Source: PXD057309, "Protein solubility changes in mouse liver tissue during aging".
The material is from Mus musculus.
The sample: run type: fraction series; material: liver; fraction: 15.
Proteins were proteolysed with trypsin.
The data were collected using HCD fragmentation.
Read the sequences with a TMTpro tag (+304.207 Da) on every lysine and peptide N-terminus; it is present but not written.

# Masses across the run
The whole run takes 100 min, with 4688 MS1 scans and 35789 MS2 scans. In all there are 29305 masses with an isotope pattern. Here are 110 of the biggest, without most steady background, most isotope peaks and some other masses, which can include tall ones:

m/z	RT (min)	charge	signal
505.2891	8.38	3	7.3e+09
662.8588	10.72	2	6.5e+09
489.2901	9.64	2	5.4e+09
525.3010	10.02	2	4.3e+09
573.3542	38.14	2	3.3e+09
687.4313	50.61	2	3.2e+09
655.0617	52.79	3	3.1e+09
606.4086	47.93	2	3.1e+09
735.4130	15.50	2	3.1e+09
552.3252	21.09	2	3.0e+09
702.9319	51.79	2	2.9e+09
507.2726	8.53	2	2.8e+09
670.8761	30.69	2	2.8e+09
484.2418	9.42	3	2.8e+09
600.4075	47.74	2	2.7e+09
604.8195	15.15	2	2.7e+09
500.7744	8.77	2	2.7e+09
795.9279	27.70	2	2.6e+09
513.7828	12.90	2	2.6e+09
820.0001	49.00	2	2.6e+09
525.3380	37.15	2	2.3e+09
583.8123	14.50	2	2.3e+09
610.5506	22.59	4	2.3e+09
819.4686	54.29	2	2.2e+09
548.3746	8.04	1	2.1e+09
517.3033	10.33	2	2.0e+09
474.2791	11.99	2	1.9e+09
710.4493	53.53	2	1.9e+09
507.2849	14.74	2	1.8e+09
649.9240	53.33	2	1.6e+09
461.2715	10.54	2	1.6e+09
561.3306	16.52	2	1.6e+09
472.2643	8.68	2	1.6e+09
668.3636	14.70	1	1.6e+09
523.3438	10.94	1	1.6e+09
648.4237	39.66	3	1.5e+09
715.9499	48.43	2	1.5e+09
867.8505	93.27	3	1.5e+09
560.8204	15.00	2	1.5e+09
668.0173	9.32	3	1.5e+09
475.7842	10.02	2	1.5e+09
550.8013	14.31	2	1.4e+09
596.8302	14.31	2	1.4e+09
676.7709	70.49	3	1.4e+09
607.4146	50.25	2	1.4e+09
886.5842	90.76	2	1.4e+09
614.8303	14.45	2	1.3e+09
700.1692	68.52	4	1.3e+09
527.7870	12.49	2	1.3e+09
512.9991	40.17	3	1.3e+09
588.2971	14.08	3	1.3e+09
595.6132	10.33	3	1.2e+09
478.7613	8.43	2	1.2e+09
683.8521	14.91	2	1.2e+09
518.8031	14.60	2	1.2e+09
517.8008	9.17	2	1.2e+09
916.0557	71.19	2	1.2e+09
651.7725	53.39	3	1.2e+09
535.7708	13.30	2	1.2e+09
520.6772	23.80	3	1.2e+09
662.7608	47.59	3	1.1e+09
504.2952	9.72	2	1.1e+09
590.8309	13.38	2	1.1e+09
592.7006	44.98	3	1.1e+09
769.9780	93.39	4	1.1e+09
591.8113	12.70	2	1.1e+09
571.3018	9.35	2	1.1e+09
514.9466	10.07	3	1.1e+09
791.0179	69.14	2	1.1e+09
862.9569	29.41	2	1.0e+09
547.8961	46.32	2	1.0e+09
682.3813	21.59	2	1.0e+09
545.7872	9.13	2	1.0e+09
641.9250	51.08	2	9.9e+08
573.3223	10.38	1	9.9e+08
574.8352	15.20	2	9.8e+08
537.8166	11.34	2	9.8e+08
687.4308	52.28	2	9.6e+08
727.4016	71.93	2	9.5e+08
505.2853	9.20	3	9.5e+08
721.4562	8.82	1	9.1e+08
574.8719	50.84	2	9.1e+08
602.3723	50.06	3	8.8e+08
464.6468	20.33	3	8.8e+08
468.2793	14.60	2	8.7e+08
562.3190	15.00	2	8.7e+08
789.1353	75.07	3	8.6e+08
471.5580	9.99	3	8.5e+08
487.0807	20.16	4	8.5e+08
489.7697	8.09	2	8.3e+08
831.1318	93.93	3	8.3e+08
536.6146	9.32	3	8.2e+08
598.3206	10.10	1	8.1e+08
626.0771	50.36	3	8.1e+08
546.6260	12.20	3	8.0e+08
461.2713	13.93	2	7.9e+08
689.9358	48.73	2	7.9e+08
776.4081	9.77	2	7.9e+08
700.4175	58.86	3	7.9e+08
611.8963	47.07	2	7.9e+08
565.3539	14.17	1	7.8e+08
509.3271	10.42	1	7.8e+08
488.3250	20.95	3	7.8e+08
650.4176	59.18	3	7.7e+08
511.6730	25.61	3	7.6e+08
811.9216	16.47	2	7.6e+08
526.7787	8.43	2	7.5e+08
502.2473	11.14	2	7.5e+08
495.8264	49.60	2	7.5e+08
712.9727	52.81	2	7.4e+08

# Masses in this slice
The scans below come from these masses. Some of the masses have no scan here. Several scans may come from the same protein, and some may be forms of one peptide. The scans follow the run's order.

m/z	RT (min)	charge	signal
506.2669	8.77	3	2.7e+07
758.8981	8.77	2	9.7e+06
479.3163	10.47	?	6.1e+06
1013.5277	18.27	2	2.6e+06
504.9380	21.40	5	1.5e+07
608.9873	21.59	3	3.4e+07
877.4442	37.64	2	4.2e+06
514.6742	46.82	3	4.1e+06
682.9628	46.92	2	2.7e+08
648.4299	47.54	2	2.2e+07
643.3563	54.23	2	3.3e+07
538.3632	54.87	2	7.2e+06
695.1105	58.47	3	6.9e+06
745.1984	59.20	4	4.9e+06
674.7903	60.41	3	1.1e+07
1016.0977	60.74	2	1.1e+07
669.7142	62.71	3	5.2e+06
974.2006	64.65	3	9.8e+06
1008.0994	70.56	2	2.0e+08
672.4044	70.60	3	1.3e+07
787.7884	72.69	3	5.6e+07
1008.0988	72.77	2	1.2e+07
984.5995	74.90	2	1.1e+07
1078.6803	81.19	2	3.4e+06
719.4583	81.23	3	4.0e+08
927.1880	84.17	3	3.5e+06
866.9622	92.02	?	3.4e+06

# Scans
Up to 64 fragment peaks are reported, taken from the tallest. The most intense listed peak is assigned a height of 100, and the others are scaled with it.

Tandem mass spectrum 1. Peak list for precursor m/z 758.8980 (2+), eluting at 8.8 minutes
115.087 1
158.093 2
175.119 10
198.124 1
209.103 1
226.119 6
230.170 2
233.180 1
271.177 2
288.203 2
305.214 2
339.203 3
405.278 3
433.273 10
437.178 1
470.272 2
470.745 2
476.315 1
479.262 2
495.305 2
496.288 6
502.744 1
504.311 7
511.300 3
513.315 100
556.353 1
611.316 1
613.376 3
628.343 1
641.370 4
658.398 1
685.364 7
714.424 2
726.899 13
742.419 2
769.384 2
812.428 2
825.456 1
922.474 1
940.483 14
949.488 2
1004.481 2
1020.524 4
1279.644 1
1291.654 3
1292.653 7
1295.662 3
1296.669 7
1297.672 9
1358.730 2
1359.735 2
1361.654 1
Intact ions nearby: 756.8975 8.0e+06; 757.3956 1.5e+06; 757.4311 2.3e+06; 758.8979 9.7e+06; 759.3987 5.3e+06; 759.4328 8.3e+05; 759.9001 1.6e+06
Matched peaks: 175.119: y_1 +R, 288.203: y_2 +L, 513.315: y_4 +PQ, 628.343: y_5 +D, 433.273: b_1 +Q, 504.311: b_2 +A, 641.370: b_3 +H, 742.419: b_4 +T, 1004.481: b_6 +M[+15.9949]D, 502.744: b_6^2, 158.093: y_1-17, 271.177: y_2-17, 495.305: y_4-18, 496.288: y_4-17, 611.316: y_5-17, 812.428: y_7-64, 949.488: y_8-64, 1020.524: y_9-64, 825.456: b_5-64, 940.483: b_6-64, 405.278: a_1, 476.315: a_2, 613.376: a_3, 714.424: a_4, 726.899: p-64^2, 198.124: internal PQ-28, 209.103: internal AH, 226.119: internal PQ, 339.203: internal PQL, 305.214: intact tag
Proposed sequence: QAHTM[+15.9949]DPQLR
Confidence in the match: firm, 99%
From: Fatty acid synthase (Fasn, P19096)

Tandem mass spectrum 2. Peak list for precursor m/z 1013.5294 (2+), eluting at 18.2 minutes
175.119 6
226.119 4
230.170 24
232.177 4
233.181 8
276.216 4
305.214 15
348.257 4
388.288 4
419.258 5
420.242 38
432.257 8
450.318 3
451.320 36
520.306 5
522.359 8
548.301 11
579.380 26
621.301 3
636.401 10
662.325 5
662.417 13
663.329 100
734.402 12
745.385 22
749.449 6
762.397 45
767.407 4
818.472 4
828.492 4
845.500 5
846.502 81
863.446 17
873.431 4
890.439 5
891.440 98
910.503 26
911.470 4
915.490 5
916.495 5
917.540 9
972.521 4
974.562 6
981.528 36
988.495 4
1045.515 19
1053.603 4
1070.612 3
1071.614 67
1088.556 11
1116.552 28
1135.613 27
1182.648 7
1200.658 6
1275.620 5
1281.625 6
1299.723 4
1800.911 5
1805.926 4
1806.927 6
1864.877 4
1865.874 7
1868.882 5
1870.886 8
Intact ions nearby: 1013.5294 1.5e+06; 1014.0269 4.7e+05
Matched peaks: 451.320: y_1 +K, 522.359: y_2 +A, 579.380: y_3 +G, 910.503: y_6 +PSM[+15.9949], 1135.613: y_9 +PGA, 420.242: b_1 +D, 548.301: b_2 +Q, 663.329: b_3 +D, 762.397: b_4 +V, 891.440: b_5 +E, 988.495: b_6 +P, 1045.515: b_7 +G, 1116.552: b_8 +A, 662.417: y_4-64, 749.449: y_5-64, 846.502: y_6-64, 917.540: y_7-64, 974.562: y_8-64, 1071.614: y_9-64, 1200.658: y_10-64, 1299.723: y_11-64, 873.431: b_5-18, 520.306: a_2, 734.402: a_4, 863.446: a_5, 1088.556: a_8, 981.528: p-64^2, 226.119: internal PGA, 305.214: intact tag
Proposed sequence: DQDVEPGAPSM[+15.9949]GAK
Confidence in the match: firm, 99%
From: Bifunctional glutamate/proline--tRNA ligase (Eprs1, Q8CGC7)

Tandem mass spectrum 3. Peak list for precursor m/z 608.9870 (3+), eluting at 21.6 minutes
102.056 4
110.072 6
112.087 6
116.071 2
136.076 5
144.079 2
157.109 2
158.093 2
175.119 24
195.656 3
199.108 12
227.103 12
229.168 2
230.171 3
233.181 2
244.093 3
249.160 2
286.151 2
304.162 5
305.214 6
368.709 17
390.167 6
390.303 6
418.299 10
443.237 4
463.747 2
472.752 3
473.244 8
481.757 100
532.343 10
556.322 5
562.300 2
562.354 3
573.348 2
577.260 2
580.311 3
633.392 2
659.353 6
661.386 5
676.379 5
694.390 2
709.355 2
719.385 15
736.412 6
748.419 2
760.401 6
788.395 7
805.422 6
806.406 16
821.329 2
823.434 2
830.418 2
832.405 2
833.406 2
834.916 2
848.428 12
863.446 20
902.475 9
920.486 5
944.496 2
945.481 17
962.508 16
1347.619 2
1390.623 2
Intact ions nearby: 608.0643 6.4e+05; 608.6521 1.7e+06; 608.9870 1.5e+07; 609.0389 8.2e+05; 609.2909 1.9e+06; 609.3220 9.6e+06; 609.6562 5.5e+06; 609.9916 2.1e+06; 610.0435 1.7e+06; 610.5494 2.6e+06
Matched peaks: 175.119: y_1 +R, 304.162: y_2 +E, 573.348: y_4 +LR, 736.412: y_5 +Y, 368.709: y_5^2, 962.508: y_7 +PE, 481.757: y_7^2, 418.299: b_1 +I, 532.343: b_2 +N, 661.386: b_3 +E, 748.419: b_4 +S, 863.446: b_5 +D, 157.109: y_1-18, 158.093: y_1-17, 286.151: y_2-18, 443.237: y_3-17, 556.322: y_4-17, 719.385: y_5-17, 848.428: y_6-17, 944.496: y_7-18, 945.481: y_7-17, 472.752: y_7-18^2, 473.244: y_7-17^2, 1390.623: y_11-17, 390.303: a_1, 633.392: a_3, 199.108: internal PE-28, 227.103: internal PE, 244.093: internal NE, 390.167: internal PEY, 562.300: internal EYLR, 659.353: internal PEYLR, 788.395: internal PEYLRE, 102.056: imm. E, 112.087: imm. R-17, 136.076: imm. Y, 305.214: intact tag
Proposed sequence: INESDPEYLRER
Confidence in the match: firm, 99%
From: Gamma-adducin (Add3, Q9QYB5)

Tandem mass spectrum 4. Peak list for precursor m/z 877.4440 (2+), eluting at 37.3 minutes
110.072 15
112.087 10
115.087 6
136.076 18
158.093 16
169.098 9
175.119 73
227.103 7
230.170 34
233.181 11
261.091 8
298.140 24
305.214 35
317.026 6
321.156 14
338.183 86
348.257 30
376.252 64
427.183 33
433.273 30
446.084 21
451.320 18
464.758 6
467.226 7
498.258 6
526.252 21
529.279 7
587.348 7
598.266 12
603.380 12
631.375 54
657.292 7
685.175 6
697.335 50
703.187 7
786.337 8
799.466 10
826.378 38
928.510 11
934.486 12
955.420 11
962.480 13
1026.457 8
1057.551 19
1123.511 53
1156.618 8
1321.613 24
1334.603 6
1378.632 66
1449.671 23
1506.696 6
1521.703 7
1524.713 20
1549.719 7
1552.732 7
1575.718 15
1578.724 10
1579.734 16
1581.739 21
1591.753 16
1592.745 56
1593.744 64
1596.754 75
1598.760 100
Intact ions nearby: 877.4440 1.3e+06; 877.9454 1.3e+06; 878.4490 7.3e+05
Matched peaks: 175.119: y_1 +R, 338.183: y_2 +Y, 467.226: y_3 +E, 598.266: y_4 +M, 697.335: y_5 +V, 826.378: y_6 +E, 955.420: y_7 +E, 1026.457: y_8 +A, 1123.511: y_9 +P, 1321.613: y_11 +PT, 1378.632: y_12 +G, 376.252: b_1 +A, 433.273: b_2 +G, 631.375: b_4 +PT, 799.466: b_6 +PA, 928.510: b_7 +E, 1057.551: b_8 +E, 1156.618: b_9 +V, 158.093: y_1-17, 321.156: y_2-17, 348.257: a_1, 603.380: a_4, 169.098: internal PA, 261.091: internal ME, 298.140: internal PAE, 427.183: internal PAEE, 526.252: internal PAEEV, 657.292: internal PAEEVM, 112.087: imm. R-17, 136.076: imm. Y, 305.214: intact tag
Proposed sequence: AGPTPAEEVMEYR
Confidence in the match: firm, 99%
From: Symplekin (Sympk, Q80X82)

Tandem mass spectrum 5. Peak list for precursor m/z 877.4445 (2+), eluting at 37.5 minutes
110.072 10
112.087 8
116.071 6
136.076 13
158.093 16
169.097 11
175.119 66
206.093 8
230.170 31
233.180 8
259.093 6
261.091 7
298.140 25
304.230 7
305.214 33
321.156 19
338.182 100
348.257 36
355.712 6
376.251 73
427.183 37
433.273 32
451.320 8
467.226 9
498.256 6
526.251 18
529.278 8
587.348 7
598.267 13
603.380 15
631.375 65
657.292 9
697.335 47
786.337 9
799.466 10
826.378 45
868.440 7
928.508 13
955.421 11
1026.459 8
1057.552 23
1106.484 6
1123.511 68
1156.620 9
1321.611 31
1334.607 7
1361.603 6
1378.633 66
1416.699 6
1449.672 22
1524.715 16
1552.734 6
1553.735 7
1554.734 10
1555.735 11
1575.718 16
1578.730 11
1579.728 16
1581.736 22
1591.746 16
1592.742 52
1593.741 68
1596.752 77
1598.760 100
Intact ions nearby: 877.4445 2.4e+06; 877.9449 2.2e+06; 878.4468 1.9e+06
The same precursor as scan 4 and at about the same time. Shared peaks include that scan's y_4, y_5, y_6, y_7, y_8, y_9, y_11 and y_12.
Matched peaks: 175.119: y_1 +R, 338.182: y_2 +Y, 467.226: y_3 +E, 598.267: y_4 +M, 697.335: y_5 +V, 826.378: y_6 +E, 955.421: y_7 +E, 1026.459: y_8 +A, 1123.511: y_9 +P, 1321.611: y_11 +PT, 1378.633: y_12 +G, 376.251: b_1 +A, 433.273: b_2 +G, 631.375: b_4 +PT, 799.466: b_6 +PA, 928.508: b_7 +E, 1057.552: b_8 +E, 1156.620: b_9 +V, 1416.699: b_11 +ME, 158.093: y_1-17, 321.156: y_2-17, 1106.484: y_9-17, 1361.603: y_12-17, 348.257: a_1, 603.380: a_4, 868.440: p-18^2, 169.097: internal PA, 259.093: internal EE, 261.091: internal ME, 298.140: internal PAE, 427.183: internal PAEE, 526.251: internal PAEEV, 657.292: internal PAEEVM, 112.087: imm. R-17, 136.076: imm. Y, 305.214: intact tag
Proposed sequence: AGPTPAEEVMEYR
Confidence in the match: firm, 99%
From: Symplekin (Sympk, Q80X82)

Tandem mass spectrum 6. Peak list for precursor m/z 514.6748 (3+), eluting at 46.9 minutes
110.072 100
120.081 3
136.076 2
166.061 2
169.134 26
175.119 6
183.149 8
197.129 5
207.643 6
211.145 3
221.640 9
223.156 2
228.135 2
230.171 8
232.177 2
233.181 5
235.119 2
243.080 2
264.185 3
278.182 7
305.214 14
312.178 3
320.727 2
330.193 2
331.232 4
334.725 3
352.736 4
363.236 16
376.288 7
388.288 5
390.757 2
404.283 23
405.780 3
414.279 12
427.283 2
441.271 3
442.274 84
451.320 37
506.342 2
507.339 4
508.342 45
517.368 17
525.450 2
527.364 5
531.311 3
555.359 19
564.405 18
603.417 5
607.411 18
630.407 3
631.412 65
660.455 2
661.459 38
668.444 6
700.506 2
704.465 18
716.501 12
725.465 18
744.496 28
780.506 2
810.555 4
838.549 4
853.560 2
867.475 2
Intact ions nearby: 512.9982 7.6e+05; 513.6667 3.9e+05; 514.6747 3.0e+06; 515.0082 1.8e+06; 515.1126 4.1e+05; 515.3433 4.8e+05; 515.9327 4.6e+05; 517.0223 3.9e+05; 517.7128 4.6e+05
Matched peaks: 451.320: y_1 +K, 564.405: y_2 +L, 661.459: y_3 +P, 331.232: y_3^2, 404.283: b_1 +V, 517.368: b_2 +L, 631.412: b_3 +N, 744.496: b_4 +L, 780.506: y_4-18, 376.288: a_1, 603.417: a_3, 716.501: a_4, 183.149: internal PL-28, 211.145: internal PL, 228.135: internal LN, 235.119: internal HP, 110.072: imm. H, 305.214: intact tag
Proposed sequence: VLNLHPLK
Confidence in the match: firm, 99%
From: General transcription factor 3C polypeptide 1 (Gtf3c1, Q8K284)

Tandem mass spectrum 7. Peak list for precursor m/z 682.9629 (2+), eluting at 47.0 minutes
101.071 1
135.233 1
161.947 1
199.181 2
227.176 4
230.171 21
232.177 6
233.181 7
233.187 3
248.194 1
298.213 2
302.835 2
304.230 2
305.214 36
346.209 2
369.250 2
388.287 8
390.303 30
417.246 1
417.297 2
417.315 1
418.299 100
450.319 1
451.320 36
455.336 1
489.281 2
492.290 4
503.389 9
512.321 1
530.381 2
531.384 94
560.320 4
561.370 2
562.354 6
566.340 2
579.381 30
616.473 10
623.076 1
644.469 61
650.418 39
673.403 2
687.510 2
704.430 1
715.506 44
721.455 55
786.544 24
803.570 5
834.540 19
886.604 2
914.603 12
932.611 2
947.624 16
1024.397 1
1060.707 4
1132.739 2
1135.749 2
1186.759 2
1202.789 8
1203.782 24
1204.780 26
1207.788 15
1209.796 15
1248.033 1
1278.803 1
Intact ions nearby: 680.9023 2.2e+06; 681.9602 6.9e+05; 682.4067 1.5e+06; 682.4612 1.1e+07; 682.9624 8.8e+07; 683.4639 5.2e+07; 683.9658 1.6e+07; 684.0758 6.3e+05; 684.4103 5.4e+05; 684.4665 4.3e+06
Matched peaks: 451.320: y_1 +K, 579.381: y_2 +Q, 650.418: y_3 +A, 721.455: y_4 +A, 834.540: y_5 +I, 947.624: y_6 +L, 418.299: b_1 +L, 531.384: b_2 +L, 644.469: b_3 +I, 715.506: b_4 +A, 786.544: b_5 +A, 914.603: b_6 +Q, 561.370: y_2-18, 562.354: y_2-17, 704.430: y_4-17, 390.303: a_1, 503.389: a_2, 616.473: a_3, 687.510: a_4, 886.604: a_6, 199.181: internal LI-28, 227.176: internal LI, 298.213: internal LIA, 369.250: internal LIAA, 101.071: imm. Q, 305.214: intact tag
Proposed sequence: LLIAAQK
Confidence in the match: firm, 99%
From: Erlin-1 (Erlin1, Q91X78) (or a close relative)

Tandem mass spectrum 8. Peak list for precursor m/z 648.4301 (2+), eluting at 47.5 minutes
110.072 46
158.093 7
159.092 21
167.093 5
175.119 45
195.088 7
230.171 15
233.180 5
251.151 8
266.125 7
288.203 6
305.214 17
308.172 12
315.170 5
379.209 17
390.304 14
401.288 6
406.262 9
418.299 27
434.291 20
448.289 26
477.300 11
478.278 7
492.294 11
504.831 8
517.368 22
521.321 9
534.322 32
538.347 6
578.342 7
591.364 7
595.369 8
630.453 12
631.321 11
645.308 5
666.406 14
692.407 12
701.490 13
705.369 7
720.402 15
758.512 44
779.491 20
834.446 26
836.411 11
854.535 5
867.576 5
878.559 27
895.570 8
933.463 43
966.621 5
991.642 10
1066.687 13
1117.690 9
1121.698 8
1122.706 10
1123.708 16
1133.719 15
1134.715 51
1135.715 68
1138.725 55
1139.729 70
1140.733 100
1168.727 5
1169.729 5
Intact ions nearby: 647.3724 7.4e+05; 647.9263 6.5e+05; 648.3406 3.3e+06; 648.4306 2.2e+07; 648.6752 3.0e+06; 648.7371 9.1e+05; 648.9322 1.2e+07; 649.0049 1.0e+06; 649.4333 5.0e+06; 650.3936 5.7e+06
Matched peaks: 175.119: y_1 +R, 288.203: y_2 +L, 401.288: y_3 +L, 538.347: y_4 +H, 595.369: y_5 +G, 666.406: y_6 +A, 779.491: y_7 +I, 878.559: y_8 +V, 418.299: b_1 +L, 517.368: b_2 +V, 630.453: b_3 +I, 701.490: b_4 +A, 758.512: b_5 +G, 895.570: b_6 +H, 448.289: b_6^2, 504.831: b_7^2 +L, 158.093: y_1-17, 521.321: y_4-17, 578.342: y_5-17, 390.304: a_1, 867.576: a_6, 266.125: internal AGH, 308.172: internal GHL, 379.209: internal IAGH, 110.072: imm. H, 305.214: intact tag
Proposed sequence: LVIAGHLLR
Confidence in the match: firm, 99%
From: Short-chain specific acyl-CoA dehydrogenase, mitochondrial (Acads, Q07417)

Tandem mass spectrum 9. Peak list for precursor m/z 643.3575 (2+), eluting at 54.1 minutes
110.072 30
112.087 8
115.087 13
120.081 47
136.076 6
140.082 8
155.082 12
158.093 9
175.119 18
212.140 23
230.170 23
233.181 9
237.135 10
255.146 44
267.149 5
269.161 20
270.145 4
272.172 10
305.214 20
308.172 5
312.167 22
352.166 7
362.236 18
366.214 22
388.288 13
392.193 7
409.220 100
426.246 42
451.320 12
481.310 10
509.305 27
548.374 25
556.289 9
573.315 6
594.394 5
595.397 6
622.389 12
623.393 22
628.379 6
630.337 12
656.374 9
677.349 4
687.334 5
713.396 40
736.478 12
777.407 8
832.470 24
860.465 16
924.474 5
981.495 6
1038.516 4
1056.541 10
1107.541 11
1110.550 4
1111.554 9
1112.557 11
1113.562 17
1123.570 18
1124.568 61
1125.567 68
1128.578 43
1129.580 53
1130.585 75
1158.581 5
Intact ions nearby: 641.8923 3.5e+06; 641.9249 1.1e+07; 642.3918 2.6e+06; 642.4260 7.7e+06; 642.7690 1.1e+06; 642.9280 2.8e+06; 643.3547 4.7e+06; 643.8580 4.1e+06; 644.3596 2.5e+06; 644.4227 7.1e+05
Matched peaks: 175.119: y_1 +R, 272.172: y_2 +P, 426.246: y_4 +PG, 573.315: y_5 +F, 630.337: y_6 +G, 777.407: y_7 +F, 924.474: y_8 +F, 362.236: b_1 +G, 509.305: b_2 +F, 656.374: b_3 +F, 713.396: b_4 +G, 860.465: b_5 +F, 158.093: y_1-17, 255.146: y_2-17, 312.167: y_3-17, 409.220: y_4-17, 556.289: y_5-17, 481.310: a_2, 628.379: a_3, 832.470: a_5, 352.166: internal FFG, 112.087: imm. R-17, 120.081: imm. F, 305.214: intact tag
Proposed sequence: GFFGFPGPR
Confidence in the match: firm, 99%
From: HCLS1-associated protein X-1 (Hax1, O35387)

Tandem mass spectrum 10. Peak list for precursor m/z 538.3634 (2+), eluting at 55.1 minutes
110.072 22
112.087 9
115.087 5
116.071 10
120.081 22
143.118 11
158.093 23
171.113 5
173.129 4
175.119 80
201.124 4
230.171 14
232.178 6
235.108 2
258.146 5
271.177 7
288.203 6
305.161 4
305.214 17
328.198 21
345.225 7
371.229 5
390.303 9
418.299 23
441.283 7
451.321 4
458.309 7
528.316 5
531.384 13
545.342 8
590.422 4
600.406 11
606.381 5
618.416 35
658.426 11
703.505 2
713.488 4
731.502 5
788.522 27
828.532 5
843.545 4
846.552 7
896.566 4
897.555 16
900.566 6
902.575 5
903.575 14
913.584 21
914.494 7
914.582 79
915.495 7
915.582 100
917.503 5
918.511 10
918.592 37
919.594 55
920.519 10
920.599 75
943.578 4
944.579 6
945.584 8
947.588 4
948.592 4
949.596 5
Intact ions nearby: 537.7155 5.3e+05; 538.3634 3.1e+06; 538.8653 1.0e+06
Matched peaks: 175.119: y_1 +R, 288.203: y_2 +L, 458.309: y_4 +AV, 545.342: y_5 +S, 658.426: y_6 +L, 418.299: b_1 +L, 531.384: b_2 +L, 618.416: b_3 +S, 788.522: b_5 +AV, 158.093: y_1-17, 271.177: y_2-17, 441.283: y_4-17, 528.316: y_5-17, 600.406: b_3-18, 390.303: a_1, 590.422: a_3, 258.146: internal SAV, 371.229: internal LSAV, 112.087: imm. R-17, 305.214: intact tag
Proposed sequence: LLSAVLR
Confidence in the match: fair, 75%
Other contenders: IISAVLR (speculative, 15%); LLSLIGR (speculative, 5%)
From: Exportin-4 (Xpo4, Q9ESJ0)

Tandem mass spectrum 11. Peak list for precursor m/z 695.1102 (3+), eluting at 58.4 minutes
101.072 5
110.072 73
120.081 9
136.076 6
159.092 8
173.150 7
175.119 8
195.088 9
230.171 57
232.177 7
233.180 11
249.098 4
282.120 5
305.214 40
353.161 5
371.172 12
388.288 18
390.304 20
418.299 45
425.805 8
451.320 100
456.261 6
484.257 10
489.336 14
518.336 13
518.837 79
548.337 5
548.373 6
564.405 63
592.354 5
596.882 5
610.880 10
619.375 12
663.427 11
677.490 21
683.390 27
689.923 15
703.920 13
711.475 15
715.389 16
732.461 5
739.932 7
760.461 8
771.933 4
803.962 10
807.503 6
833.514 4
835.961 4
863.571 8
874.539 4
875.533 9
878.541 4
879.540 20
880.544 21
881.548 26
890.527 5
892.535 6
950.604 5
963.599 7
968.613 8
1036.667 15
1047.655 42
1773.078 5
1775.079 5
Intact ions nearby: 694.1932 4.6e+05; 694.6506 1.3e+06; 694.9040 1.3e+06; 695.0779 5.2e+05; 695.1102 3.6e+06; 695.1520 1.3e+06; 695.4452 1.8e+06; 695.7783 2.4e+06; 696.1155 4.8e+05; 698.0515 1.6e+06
Matched peaks: 451.320: y_1 +K, 564.405: y_2 +I, 677.490: y_3 +I, 863.571: y_4 +W, 950.604: y_5 +S, 1047.655: y_6 +P, 833.514: y_9^2 +AKD, 418.299: b_1 +I, 489.336: b_2 +A, 1036.667: b_4 +KD, 518.837: b_4^2, 610.880: b_6^2 +PS, 703.920: b_7^2 +W, 760.461: b_8^2 +I, 390.304: a_1, 353.161: internal PSW-18, 371.172: internal PSW, 484.257: internal PSWI, 548.337: internal KD, 619.375: internal AKD, 159.092: imm. W, 305.214: intact tag
Proposed sequence: IAKDPSWIIK
Confidence in the match: firm, 99%
From: Presequence protease, mitochondrial (Pitrm1, Q8K411)

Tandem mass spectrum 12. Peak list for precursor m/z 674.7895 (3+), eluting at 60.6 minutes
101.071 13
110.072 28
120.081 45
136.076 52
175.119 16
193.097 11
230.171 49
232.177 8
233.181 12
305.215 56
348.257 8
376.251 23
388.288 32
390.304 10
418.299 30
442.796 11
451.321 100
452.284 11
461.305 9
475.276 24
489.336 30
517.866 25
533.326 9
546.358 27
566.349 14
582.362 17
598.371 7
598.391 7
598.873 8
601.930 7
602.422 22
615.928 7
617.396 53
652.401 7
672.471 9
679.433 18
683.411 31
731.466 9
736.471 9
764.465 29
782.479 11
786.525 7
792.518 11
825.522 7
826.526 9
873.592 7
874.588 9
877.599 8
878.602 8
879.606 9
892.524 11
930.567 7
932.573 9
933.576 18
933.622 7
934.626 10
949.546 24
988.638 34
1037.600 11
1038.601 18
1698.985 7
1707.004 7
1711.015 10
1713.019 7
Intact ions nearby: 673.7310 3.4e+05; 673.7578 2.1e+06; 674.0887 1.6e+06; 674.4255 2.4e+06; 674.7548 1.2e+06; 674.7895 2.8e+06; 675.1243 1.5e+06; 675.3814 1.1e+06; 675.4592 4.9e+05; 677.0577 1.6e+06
Matched peaks: 451.321: y_1 +K, 566.349: y_2 +D, 679.433: y_3 +I, 792.518: y_4 +I, 988.638: y_6 +PV, 376.251: b_1 +A, 489.336: b_2 +I, 602.422: b_3 +I, 517.866: b_4^2 +K, 615.928: b_6^2 +PV, 672.471: b_7^2 +I, 786.525: b_9^2 +ID, 348.257: a_1, 305.215: intact tag
Proposed sequence: AIIKPVIIDK
Confidence in the match: firm, 99%
From: Leucine zipper protein 1 (Luzp1, Q8R4U7)

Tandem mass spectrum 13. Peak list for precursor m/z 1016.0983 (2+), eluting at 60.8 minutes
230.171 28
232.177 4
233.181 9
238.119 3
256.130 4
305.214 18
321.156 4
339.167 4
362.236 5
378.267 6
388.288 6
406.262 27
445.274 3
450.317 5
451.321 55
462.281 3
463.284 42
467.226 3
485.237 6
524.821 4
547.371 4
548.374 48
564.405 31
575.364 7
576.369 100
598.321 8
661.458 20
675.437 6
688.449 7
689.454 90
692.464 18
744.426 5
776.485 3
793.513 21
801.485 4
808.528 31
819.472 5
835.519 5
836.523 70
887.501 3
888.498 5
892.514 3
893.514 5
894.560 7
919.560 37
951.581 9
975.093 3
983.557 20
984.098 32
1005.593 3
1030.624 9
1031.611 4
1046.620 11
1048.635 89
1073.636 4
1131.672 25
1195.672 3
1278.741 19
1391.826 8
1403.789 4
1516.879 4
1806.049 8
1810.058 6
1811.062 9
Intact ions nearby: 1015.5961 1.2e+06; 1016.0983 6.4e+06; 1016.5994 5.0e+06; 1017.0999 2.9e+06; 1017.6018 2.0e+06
Matched peaks: 451.321: y_1 +K, 564.405: y_2 +L, 692.464: y_3 +Q, 793.513: y_4 +T, 894.560: y_5 +T, 951.581: y_6 +G, 1048.635: y_7 +P, 524.821: y_7^2, 1195.672: y_8 +M[+15.9949], 406.262: b_1 +T, 463.284: b_2 +G, 576.369: b_3 +I, 689.454: b_4 +I, 836.523: b_5 +F, 983.557: b_6 +M[+15.9949], 675.437: y_3-17, 776.485: y_4-17, 1030.624: y_7-18, 1031.611: y_7-17, 1131.672: y_8-64, 1278.741: y_9-64, 1391.826: y_10-64, 445.274: b_2-18, 919.560: b_6-64, 1073.636: b_8-64, 1403.789: b_11-64, 1516.879: b_12-64, 378.267: a_1, 548.374: a_3, 661.458: a_4, 808.528: a_5, 984.098: p-64^2, 238.119: internal PGT-18, 256.130: internal PGT, 485.237: internal PGTTQ, 598.321: internal PGTTQL, 305.214: intact tag
Proposed sequence: TGIIFM[+15.9949]PGTTQLK
Confidence in the match: firm, 99%
From: Acyl-coenzyme A synthetase ACSM1, mitochondrial (Acsm1, Q91VA0)

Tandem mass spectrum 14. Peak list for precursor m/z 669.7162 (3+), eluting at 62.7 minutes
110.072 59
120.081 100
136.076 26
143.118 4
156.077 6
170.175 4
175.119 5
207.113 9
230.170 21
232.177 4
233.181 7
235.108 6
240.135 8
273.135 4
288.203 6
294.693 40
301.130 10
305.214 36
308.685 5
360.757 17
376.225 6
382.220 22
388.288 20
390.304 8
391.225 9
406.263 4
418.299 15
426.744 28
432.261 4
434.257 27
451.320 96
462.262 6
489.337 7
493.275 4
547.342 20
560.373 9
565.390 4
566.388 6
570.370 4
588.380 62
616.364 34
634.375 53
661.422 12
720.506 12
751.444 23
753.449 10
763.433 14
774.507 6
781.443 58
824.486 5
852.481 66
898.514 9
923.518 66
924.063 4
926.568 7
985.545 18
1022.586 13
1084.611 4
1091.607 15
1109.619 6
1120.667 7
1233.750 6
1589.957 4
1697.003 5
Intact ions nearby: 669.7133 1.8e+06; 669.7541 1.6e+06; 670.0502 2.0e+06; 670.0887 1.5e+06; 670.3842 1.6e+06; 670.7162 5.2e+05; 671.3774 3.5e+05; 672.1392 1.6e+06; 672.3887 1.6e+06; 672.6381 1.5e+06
Matched peaks: 451.320: y_1 +K, 588.380: y_2 +H, 294.693: y_2^2, 751.444: y_3 +Y, 376.225: y_3^2, 898.514: y_4 +F, 985.545: y_5 +S, 493.275: y_5^2, 1084.611: y_6 +V, 434.257: b_1 +E, 547.342: b_2 +L, 634.375: b_3 +S, 781.443: b_4 +F, 852.481: b_5 +A, 923.518: b_6 +A, 1022.586: b_7 +V, 1109.619: b_8 +S, 570.370: y_2-18, 616.364: b_3-18, 763.433: b_4-18, 1091.607: b_8-18, 406.263: a_1, 753.449: a_4, 824.486: a_5, 207.113: internal SF-28, 235.108: internal SF, 273.135: internal YH-28, 301.130: internal YH, 110.072: imm. H, 120.081: imm. F, 136.076: imm. Y, 305.214: intact tag
Proposed sequence: ELSFAAVSFYHK
Confidence in the match: firm, 99%
From: Fatty acid synthase (Fasn, P19096)
Probably co-isolated: IAATILTSPDLRK (3+, m/z 669.76): 489.337: b_2, 560.373: b_3, 661.422: b_4, 720.506: y_3, 774.507: b_5, 1120.667: y_7, 1233.750: y_8, 1589.957: y_12

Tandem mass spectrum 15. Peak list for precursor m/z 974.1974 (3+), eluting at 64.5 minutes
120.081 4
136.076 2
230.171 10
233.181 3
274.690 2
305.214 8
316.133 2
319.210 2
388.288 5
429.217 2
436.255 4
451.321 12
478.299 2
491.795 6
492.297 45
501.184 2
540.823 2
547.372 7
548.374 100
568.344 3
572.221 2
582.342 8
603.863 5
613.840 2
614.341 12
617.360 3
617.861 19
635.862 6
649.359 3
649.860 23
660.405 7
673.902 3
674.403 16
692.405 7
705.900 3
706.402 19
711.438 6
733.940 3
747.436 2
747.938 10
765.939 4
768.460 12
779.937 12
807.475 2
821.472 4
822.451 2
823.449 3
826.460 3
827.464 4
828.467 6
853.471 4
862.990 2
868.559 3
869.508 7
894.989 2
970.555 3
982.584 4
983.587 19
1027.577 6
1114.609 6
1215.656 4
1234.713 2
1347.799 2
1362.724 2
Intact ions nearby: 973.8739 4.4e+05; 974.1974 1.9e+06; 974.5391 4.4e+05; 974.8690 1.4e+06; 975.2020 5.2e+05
Matched peaks: 451.321: y_1 +K, 548.374: y_2 +P, 274.690: y_2^2, 711.438: y_3 +Y, 768.460: y_4 +G, 869.508: y_5 +T, 970.555: y_6 +T, 1027.577: y_7 +G, 1114.609: y_8 +S, 1215.656: y_9 +T, 1362.724: y_10 +F, 436.255: b_1 +M, 868.559: b_2 +K, 983.587: b_3 +D, 492.297: b_3^2, 540.823: b_4^2 +P, 614.341: b_5^2 +M[+15.9949], 649.860: b_6^2 +A, 706.402: b_7^2 +I, 779.937: b_8^2 +F, 853.471: b_9^2 +F, 1234.713: b_6-64, 1347.799: b_7-64, 894.989: b_10-18^2, 316.133: internal PM[+15.9949]A, 429.217: internal PM[+15.9949]AI, 120.081: imm. F, 136.076: imm. Y, 305.214: intact tag
Proposed sequence: MKDPM[+15.9949]AIFFTSGTTGYPK
Confidence in the match: firm, 99%
From: Acyl-coenzyme A synthetase ACSM1, mitochondrial (Acsm1, Q91VA0)

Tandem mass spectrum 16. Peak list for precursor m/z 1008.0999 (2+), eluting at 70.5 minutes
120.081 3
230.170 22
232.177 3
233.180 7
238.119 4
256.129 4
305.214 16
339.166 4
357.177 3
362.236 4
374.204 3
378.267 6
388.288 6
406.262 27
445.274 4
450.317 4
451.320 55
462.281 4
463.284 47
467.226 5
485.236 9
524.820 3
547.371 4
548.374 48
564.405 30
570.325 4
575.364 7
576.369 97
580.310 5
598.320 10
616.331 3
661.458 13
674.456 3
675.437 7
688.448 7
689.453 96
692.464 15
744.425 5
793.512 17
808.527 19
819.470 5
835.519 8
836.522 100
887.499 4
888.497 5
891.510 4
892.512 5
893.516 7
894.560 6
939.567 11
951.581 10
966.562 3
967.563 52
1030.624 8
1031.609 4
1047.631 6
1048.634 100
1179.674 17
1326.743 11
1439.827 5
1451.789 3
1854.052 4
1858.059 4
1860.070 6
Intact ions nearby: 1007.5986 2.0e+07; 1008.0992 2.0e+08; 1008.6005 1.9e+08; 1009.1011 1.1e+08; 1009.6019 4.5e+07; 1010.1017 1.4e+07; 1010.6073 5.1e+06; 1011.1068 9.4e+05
Against scan 13, the neutral mass is about 16.00 Da lighter. Shared peaks include that scan's y_1, y_2, y_3, y_4, y_5, y_6, y_7 and y_7^2. Moved by the same mass: scan 13's b_6 to 967.563, y_8 to 1179.674.
Matched peaks: 451.320: y_1 +K, 564.405: y_2 +L, 692.464: y_3 +Q, 793.512: y_4 +T, 894.560: y_5 +T, 951.581: y_6 +G, 1048.634: y_7 +P, 524.820: y_7^2, 1179.674: y_8 +M, 1326.743: y_9 +F, 1439.827: y_10 +I, 406.262: b_1 +T, 463.284: b_2 +G, 576.369: b_3 +I, 689.453: b_4 +I, 836.522: b_5 +F, 967.563: b_6 +M, 1451.789: b_11, 674.456: y_3-18, 675.437: y_3-17, 1030.624: y_7-18, 1031.609: y_7-17, 445.274: b_2-18, 378.267: a_1, 548.374: a_3, 661.458: a_4, 808.527: a_5, 939.567: a_6, 238.119: internal PGT-18, 256.129: internal PGT, 357.177: internal PGTT, 485.236: internal PGTTQ, 598.320: internal PGTTQL, 120.081: imm. F, 305.214: intact tag
Proposed sequence: TGIIFMPGTTQLK
Confidence in the match: firm, 99%
From: Acyl-coenzyme A synthetase ACSM1, mitochondrial (Acsm1, Q91VA0)

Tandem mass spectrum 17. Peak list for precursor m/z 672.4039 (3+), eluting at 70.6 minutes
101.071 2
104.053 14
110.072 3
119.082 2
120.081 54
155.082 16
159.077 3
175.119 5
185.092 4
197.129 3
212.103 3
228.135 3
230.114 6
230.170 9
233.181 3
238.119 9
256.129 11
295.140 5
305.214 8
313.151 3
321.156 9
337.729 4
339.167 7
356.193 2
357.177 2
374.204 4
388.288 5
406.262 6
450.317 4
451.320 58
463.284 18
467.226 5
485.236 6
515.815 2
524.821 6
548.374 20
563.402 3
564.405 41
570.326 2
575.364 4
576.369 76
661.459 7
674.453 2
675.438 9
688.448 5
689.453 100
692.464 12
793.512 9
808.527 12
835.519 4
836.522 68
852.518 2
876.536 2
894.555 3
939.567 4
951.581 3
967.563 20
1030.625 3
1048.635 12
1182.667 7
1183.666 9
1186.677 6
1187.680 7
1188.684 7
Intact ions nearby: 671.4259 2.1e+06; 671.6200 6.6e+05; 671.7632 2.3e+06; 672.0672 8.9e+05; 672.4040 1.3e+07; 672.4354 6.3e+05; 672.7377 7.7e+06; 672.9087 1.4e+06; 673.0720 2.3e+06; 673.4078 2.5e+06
Same neutral mass as scan 16, in a different charge state and at about the same time. Shared peaks include scan 16's y_1, y_2, y_3, y_4, y_5, y_6, y_7 and y_7^2.
Matched peaks: 451.320: y_1 +K, 564.405: y_2 +L, 692.464: y_3 +Q, 793.512: y_4 +T, 894.555: y_5 +T, 951.581: y_6 +G, 1048.635: y_7 +P, 524.821: y_7^2, 406.262: b_1 +T, 463.284: b_2 +G, 576.369: b_3 +I, 689.453: b_4 +I, 836.522: b_5 +F, 967.563: b_6 +M, 674.453: y_3-18, 675.438: y_3-17, 1030.625: y_7-18, 515.815: y_7-18^2, 548.374: a_3, 661.459: a_4, 808.527: a_5, 939.567: a_6, 155.082: internal PG, 159.077: internal GT, 212.103: internal TQ-18, 230.114: internal TQ, 238.119: internal PGT-18, 256.129: internal PGT, 357.177: internal PGTT, 485.236: internal PGTTQ, 101.071: imm. Q, 104.053: imm. M, 120.081: imm. F, 305.214: intact tag
Proposed sequence: TGIIFMPGTTQLK
Confidence in the match: firm, 99%
From: Acyl-coenzyme A synthetase ACSM1, mitochondrial (Acsm1, Q91VA0)

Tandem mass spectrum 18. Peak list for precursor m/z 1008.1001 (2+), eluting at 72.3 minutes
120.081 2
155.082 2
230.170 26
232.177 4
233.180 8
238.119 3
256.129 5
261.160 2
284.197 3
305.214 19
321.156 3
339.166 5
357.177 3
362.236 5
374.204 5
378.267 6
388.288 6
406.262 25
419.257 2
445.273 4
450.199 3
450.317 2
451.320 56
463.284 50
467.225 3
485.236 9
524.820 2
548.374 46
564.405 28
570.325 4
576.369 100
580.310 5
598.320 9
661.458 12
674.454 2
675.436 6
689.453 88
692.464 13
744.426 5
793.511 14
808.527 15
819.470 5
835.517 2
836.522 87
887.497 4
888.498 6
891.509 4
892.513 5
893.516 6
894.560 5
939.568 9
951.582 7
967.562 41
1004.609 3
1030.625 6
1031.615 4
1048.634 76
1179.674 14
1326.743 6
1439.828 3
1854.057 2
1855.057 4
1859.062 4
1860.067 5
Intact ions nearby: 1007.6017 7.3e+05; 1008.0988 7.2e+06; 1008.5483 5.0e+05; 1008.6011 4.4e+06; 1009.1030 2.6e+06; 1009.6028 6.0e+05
The same precursor as scan 16, but 2 min later. Recurring here: that scan's y_4, y_5, y_6, y_7, y_7^2, y_8, y_9 and y_10.
Matched peaks: 451.320: y_1 +K, 564.405: y_2 +L, 692.464: y_3 +Q, 793.511: y_4 +T, 894.560: y_5 +T, 951.582: y_6 +G, 1048.634: y_7 +P, 524.820: y_7^2, 1179.674: y_8 +M, 1326.743: y_9 +F, 1439.828: y_10 +I, 406.262: b_1 +T, 463.284: b_2 +G, 576.369: b_3 +I, 689.453: b_4 +I, 836.522: b_5 +F, 967.562: b_6 +M, 674.454: y_3-18, 675.436: y_3-17, 1030.625: y_7-18, 1031.615: y_7-17, 445.273: b_2-18, 378.267: a_1, 548.374: a_3, 661.458: a_4, 808.527: a_5, 939.568: a_6, 155.082: internal PG, 238.119: internal PGT-18, 256.129: internal PGT, 261.160: internal IF, 284.197: internal GII, 357.177: internal PGTT, 485.236: internal PGTTQ, 598.320: internal PGTTQL, 120.081: imm. F, 305.214: intact tag
Proposed sequence: TGIIFMPGTTQLK
Confidence in the match: firm, 99%
From: Acyl-coenzyme A synthetase ACSM1, mitochondrial (Acsm1, Q91VA0)

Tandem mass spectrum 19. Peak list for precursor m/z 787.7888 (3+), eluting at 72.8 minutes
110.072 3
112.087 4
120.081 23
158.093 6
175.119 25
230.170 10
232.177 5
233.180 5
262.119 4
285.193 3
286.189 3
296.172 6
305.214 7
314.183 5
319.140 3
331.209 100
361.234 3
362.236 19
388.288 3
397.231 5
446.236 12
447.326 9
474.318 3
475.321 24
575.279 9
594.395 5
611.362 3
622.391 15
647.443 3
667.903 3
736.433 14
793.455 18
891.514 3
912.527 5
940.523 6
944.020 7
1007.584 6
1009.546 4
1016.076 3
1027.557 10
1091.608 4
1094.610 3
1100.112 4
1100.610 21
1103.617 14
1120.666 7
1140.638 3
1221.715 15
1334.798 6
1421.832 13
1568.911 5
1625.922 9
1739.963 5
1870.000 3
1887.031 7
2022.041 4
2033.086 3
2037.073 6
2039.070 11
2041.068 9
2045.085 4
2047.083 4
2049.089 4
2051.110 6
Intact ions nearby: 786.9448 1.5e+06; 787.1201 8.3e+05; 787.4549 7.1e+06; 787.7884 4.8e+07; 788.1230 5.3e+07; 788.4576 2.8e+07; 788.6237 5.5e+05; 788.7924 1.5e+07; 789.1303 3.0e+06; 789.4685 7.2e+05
Matched peaks: 175.119: y_1 +R, 331.209: y_3 +GV, 446.236: y_4 +D, 575.279: y_5 +E, 1007.584: y_6 +K, 1120.666: y_7 +L, 1221.715: y_8 +T, 611.362: y_8^2, 1334.798: y_9 +I, 667.903: y_9^2, 1421.832: y_10 +S, 1568.911: y_11 +F, 1625.922: y_12 +G, 1739.963: y_13 +N, 1887.031: y_14 +F, 944.020: y_14^2, 362.236: b_1 +G, 475.321: b_2 +I, 622.391: b_3 +F, 736.433: b_4 +N, 793.455: b_5 +G, 940.523: b_6 +F, 1027.557: b_7 +S, 1140.638: b_8 +I, 1016.076: b_13^2, 158.093: y_1-17, 314.183: y_3-17, 1870.000: y_14-17, 1009.546: b_7-18, 447.326: a_2, 594.395: a_3, 912.527: a_6, 262.119: internal FN, 319.140: internal FNG, 647.443: internal TLK, 112.087: imm. R-17, 120.081: imm. F, 305.214: intact tag
Proposed sequence: GIFNGFSITLKEDGVR
Confidence in the match: firm, 99%
From: Solute carrier family 25 member 3 (Slc25a3, Q8VEM8)

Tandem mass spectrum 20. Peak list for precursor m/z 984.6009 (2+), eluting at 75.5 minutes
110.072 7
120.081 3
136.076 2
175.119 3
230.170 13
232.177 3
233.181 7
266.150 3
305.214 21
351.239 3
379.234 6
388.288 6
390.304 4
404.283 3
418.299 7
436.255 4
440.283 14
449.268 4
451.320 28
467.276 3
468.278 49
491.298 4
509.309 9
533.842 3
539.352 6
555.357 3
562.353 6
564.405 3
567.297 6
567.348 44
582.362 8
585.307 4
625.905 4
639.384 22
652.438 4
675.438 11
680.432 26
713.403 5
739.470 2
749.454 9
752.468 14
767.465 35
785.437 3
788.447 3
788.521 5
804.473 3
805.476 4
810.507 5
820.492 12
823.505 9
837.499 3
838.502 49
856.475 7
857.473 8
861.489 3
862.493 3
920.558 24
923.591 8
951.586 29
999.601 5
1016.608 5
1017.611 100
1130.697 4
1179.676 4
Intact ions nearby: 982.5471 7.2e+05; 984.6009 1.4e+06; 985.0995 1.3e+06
Matched peaks: 451.320: y_1 +K, 582.362: y_2 +M, 639.384: y_3 +G, 752.468: y_4 +L, 823.505: y_5 +A, 920.558: y_6 +P, 1017.611: y_7 +P, 509.309: y_7^2, 1130.697: y_8 +I, 468.278: b_1 +Y, 567.348: b_2 +V, 680.432: b_3 +I, 767.465: b_4 +S, 838.502: b_5 +A, 951.586: b_6 +I, 749.454: b_4-18, 820.492: b_5-18, 440.283: a_1, 539.352: a_2, 652.438: a_3, 739.470: a_4, 810.507: a_5, 923.591: a_6, 266.150: internal PPA, 379.234: internal AIPP, 436.255: internal PPALG, 567.297: internal PPALGM, 136.076: imm. Y, 305.214: intact tag
Proposed sequence: YVISAIPPALGMK
Confidence in the match: firm, 99%
From: Amine oxidase [flavin-containing] B (Maob, Q8BW75)
Probably co-isolated: GSILIPNMSSVLK (2+, m/z 984.10): 449.268: b_2, 562.353: b_3, 564.405: y_2, 675.438: b_4, 788.521: b_5, 1179.676: y_8

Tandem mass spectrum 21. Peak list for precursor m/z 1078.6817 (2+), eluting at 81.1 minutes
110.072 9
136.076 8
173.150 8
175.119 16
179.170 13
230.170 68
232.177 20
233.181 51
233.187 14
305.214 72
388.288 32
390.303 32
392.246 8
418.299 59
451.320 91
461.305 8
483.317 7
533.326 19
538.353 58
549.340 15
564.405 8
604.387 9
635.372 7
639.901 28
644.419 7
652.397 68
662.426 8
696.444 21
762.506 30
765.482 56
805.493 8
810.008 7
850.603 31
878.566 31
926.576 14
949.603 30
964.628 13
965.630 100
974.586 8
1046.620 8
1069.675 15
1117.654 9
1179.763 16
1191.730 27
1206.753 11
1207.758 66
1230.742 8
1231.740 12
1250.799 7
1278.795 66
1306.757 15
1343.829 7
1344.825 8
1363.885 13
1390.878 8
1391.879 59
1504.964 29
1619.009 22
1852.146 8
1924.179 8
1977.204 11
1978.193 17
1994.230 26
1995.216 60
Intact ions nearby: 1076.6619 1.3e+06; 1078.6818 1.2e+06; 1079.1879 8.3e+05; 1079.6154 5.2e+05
Matched peaks: 451.320: y_1 +K, 538.353: y_2 +S, 652.397: y_3 +N, 765.482: y_4 +L, 878.566: y_5 +L, 949.603: y_6 +A, 1191.730: y_8 +LE, 1306.757: y_9 +D, 418.299: b_1 +L, 850.603: b_2 +K, 965.630: b_3 +D, 1207.758: b_5 +LE, 604.387: b_5^2, 1278.795: b_6 +A, 639.901: b_6^2, 1391.879: b_7 +L, 696.444: b_7^2, 1504.964: b_8 +L, 1619.009: b_9 +N, 810.008: b_9^2, 635.372: y_3-17, 390.303: a_1, 1179.763: a_5, 1250.799: a_6, 1363.885: a_7, 1069.675: p-18^2, 305.214: intact tag
Proposed sequence: LKDLEALLNSK
Confidence in the match: firm, 99%
From: Prelamin-A/C (Lmna, P48678)

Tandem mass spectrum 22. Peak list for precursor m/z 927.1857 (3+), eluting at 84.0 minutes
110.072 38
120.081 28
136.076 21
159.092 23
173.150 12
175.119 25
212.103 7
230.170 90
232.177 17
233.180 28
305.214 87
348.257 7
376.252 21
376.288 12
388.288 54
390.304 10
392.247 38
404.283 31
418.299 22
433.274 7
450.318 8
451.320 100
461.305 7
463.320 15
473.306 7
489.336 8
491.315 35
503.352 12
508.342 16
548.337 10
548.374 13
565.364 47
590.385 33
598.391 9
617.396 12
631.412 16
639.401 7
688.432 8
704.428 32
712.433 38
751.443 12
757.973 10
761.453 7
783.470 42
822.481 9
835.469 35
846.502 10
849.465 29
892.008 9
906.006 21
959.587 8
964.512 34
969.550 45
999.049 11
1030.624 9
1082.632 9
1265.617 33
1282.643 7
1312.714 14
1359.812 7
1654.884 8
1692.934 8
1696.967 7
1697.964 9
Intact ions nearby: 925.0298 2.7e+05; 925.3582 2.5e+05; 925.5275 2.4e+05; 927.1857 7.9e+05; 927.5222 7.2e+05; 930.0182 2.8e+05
Matched peaks: 451.320: y_1 +K, 565.364: y_2 +N, 712.433: y_3 +F, 783.470: y_4 +A, 969.550: y_5 +W, 1082.632: y_6 +I, 757.973: y_7^2 +K, 392.247: b_1 +S, 491.315: b_2 +V, 590.385: b_3 +V, 704.428: b_4 +N, 835.469: b_5 +M, 964.512: b_6 +E, 1265.617: b_8 +WD, 849.465: b_9^2 +K, 906.006: b_10^2 +I, 999.049: b_11^2 +W, 548.337: y_2-17, 473.306: b_2-18, 463.320: a_2, 120.081: imm. F, 159.092: imm. W, 305.214: intact tag
Proposed sequence: SVVNMEWDKIWAFNK
Confidence in the match: firm, 99%
From: Bifunctional glutamate/proline--tRNA ligase (Eprs1, Q8CGC7)

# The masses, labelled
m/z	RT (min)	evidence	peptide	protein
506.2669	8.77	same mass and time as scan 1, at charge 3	QAHTM[+15.9949]DPQLR	Fasn
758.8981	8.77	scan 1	QAHTM[+15.9949]DPQLR	Fasn
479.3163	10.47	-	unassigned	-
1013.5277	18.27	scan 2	DQDVEPGAPSM[+15.9949]GAK	Eprs1
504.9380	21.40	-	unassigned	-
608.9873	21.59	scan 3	INESDPEYLRER	Add3
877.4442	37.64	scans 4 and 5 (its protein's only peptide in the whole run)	AGPTPAEEVMEYR	Sympk (rests on one peptide)
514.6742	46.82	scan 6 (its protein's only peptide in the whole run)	VLNLHPLK	Gtf3c1 (rests on one peptide)
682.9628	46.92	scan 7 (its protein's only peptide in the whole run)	LLIAAQK	Erlin1 (or a close relative) (rests on one peptide)
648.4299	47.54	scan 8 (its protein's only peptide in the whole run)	LVIAGHLLR	Acads (rests on one peptide)
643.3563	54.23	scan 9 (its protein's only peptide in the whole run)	GFFGFPGPR	Hax1 (rests on one peptide)
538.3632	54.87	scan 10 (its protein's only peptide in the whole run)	LLSAVLR (I or L uncertain)	Xpo4 (rests on one peptide)
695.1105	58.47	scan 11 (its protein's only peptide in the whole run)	IAKDPSWIIK	Pitrm1 (rests on one peptide)
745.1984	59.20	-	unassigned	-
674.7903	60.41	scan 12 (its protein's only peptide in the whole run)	AIIKPVIIDK	Luzp1 (rests on one peptide)
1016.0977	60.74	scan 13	TGIIFM[+15.9949]PGTTQLK	Acsm1
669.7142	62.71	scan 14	ELSFAAVSFYHK	Fasn
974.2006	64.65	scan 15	MKDPM[+15.9949]AIFFTSGTTGYPK	Acsm1
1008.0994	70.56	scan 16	TGIIFMPGTTQLK	Acsm1
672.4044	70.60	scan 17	TGIIFMPGTTQLK	Acsm1
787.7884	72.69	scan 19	GIFNGFSITLKEDGVR	Slc25a3
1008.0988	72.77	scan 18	TGIIFMPGTTQLK	Acsm1
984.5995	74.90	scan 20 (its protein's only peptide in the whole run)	YVISAIPPALGMK	Maob (rests on one peptide)
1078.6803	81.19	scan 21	LKDLEALLNSK	Lmna
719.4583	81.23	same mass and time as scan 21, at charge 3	LKDLEALLNSK	Lmna
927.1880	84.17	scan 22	SVVNMEWDKIWAFNK	Eprs1
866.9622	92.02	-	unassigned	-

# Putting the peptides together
- Scans 1 and 14: 2 peptides of Fatty acid synthase (Fasn, P19096). These scans cover residues 71-80 and 2408-2419 of its 2504 residues.
- Scans 2 and 22: 2 peptides of Bifunctional glutamate/proline--tRNA ligase (Eprs1, Q8CGC7). These scans cover residues 483-497 and 1464-1477 of its 1512 residues.
- Scans 13, 15, 16, 17 and 18: 2 peptides of Acyl-coenzyme A synthetase ACSM1, mitochondrial (Acsm1, Q91VA0). These scans cover residues 130-142 and 213-230 of its 573 residues.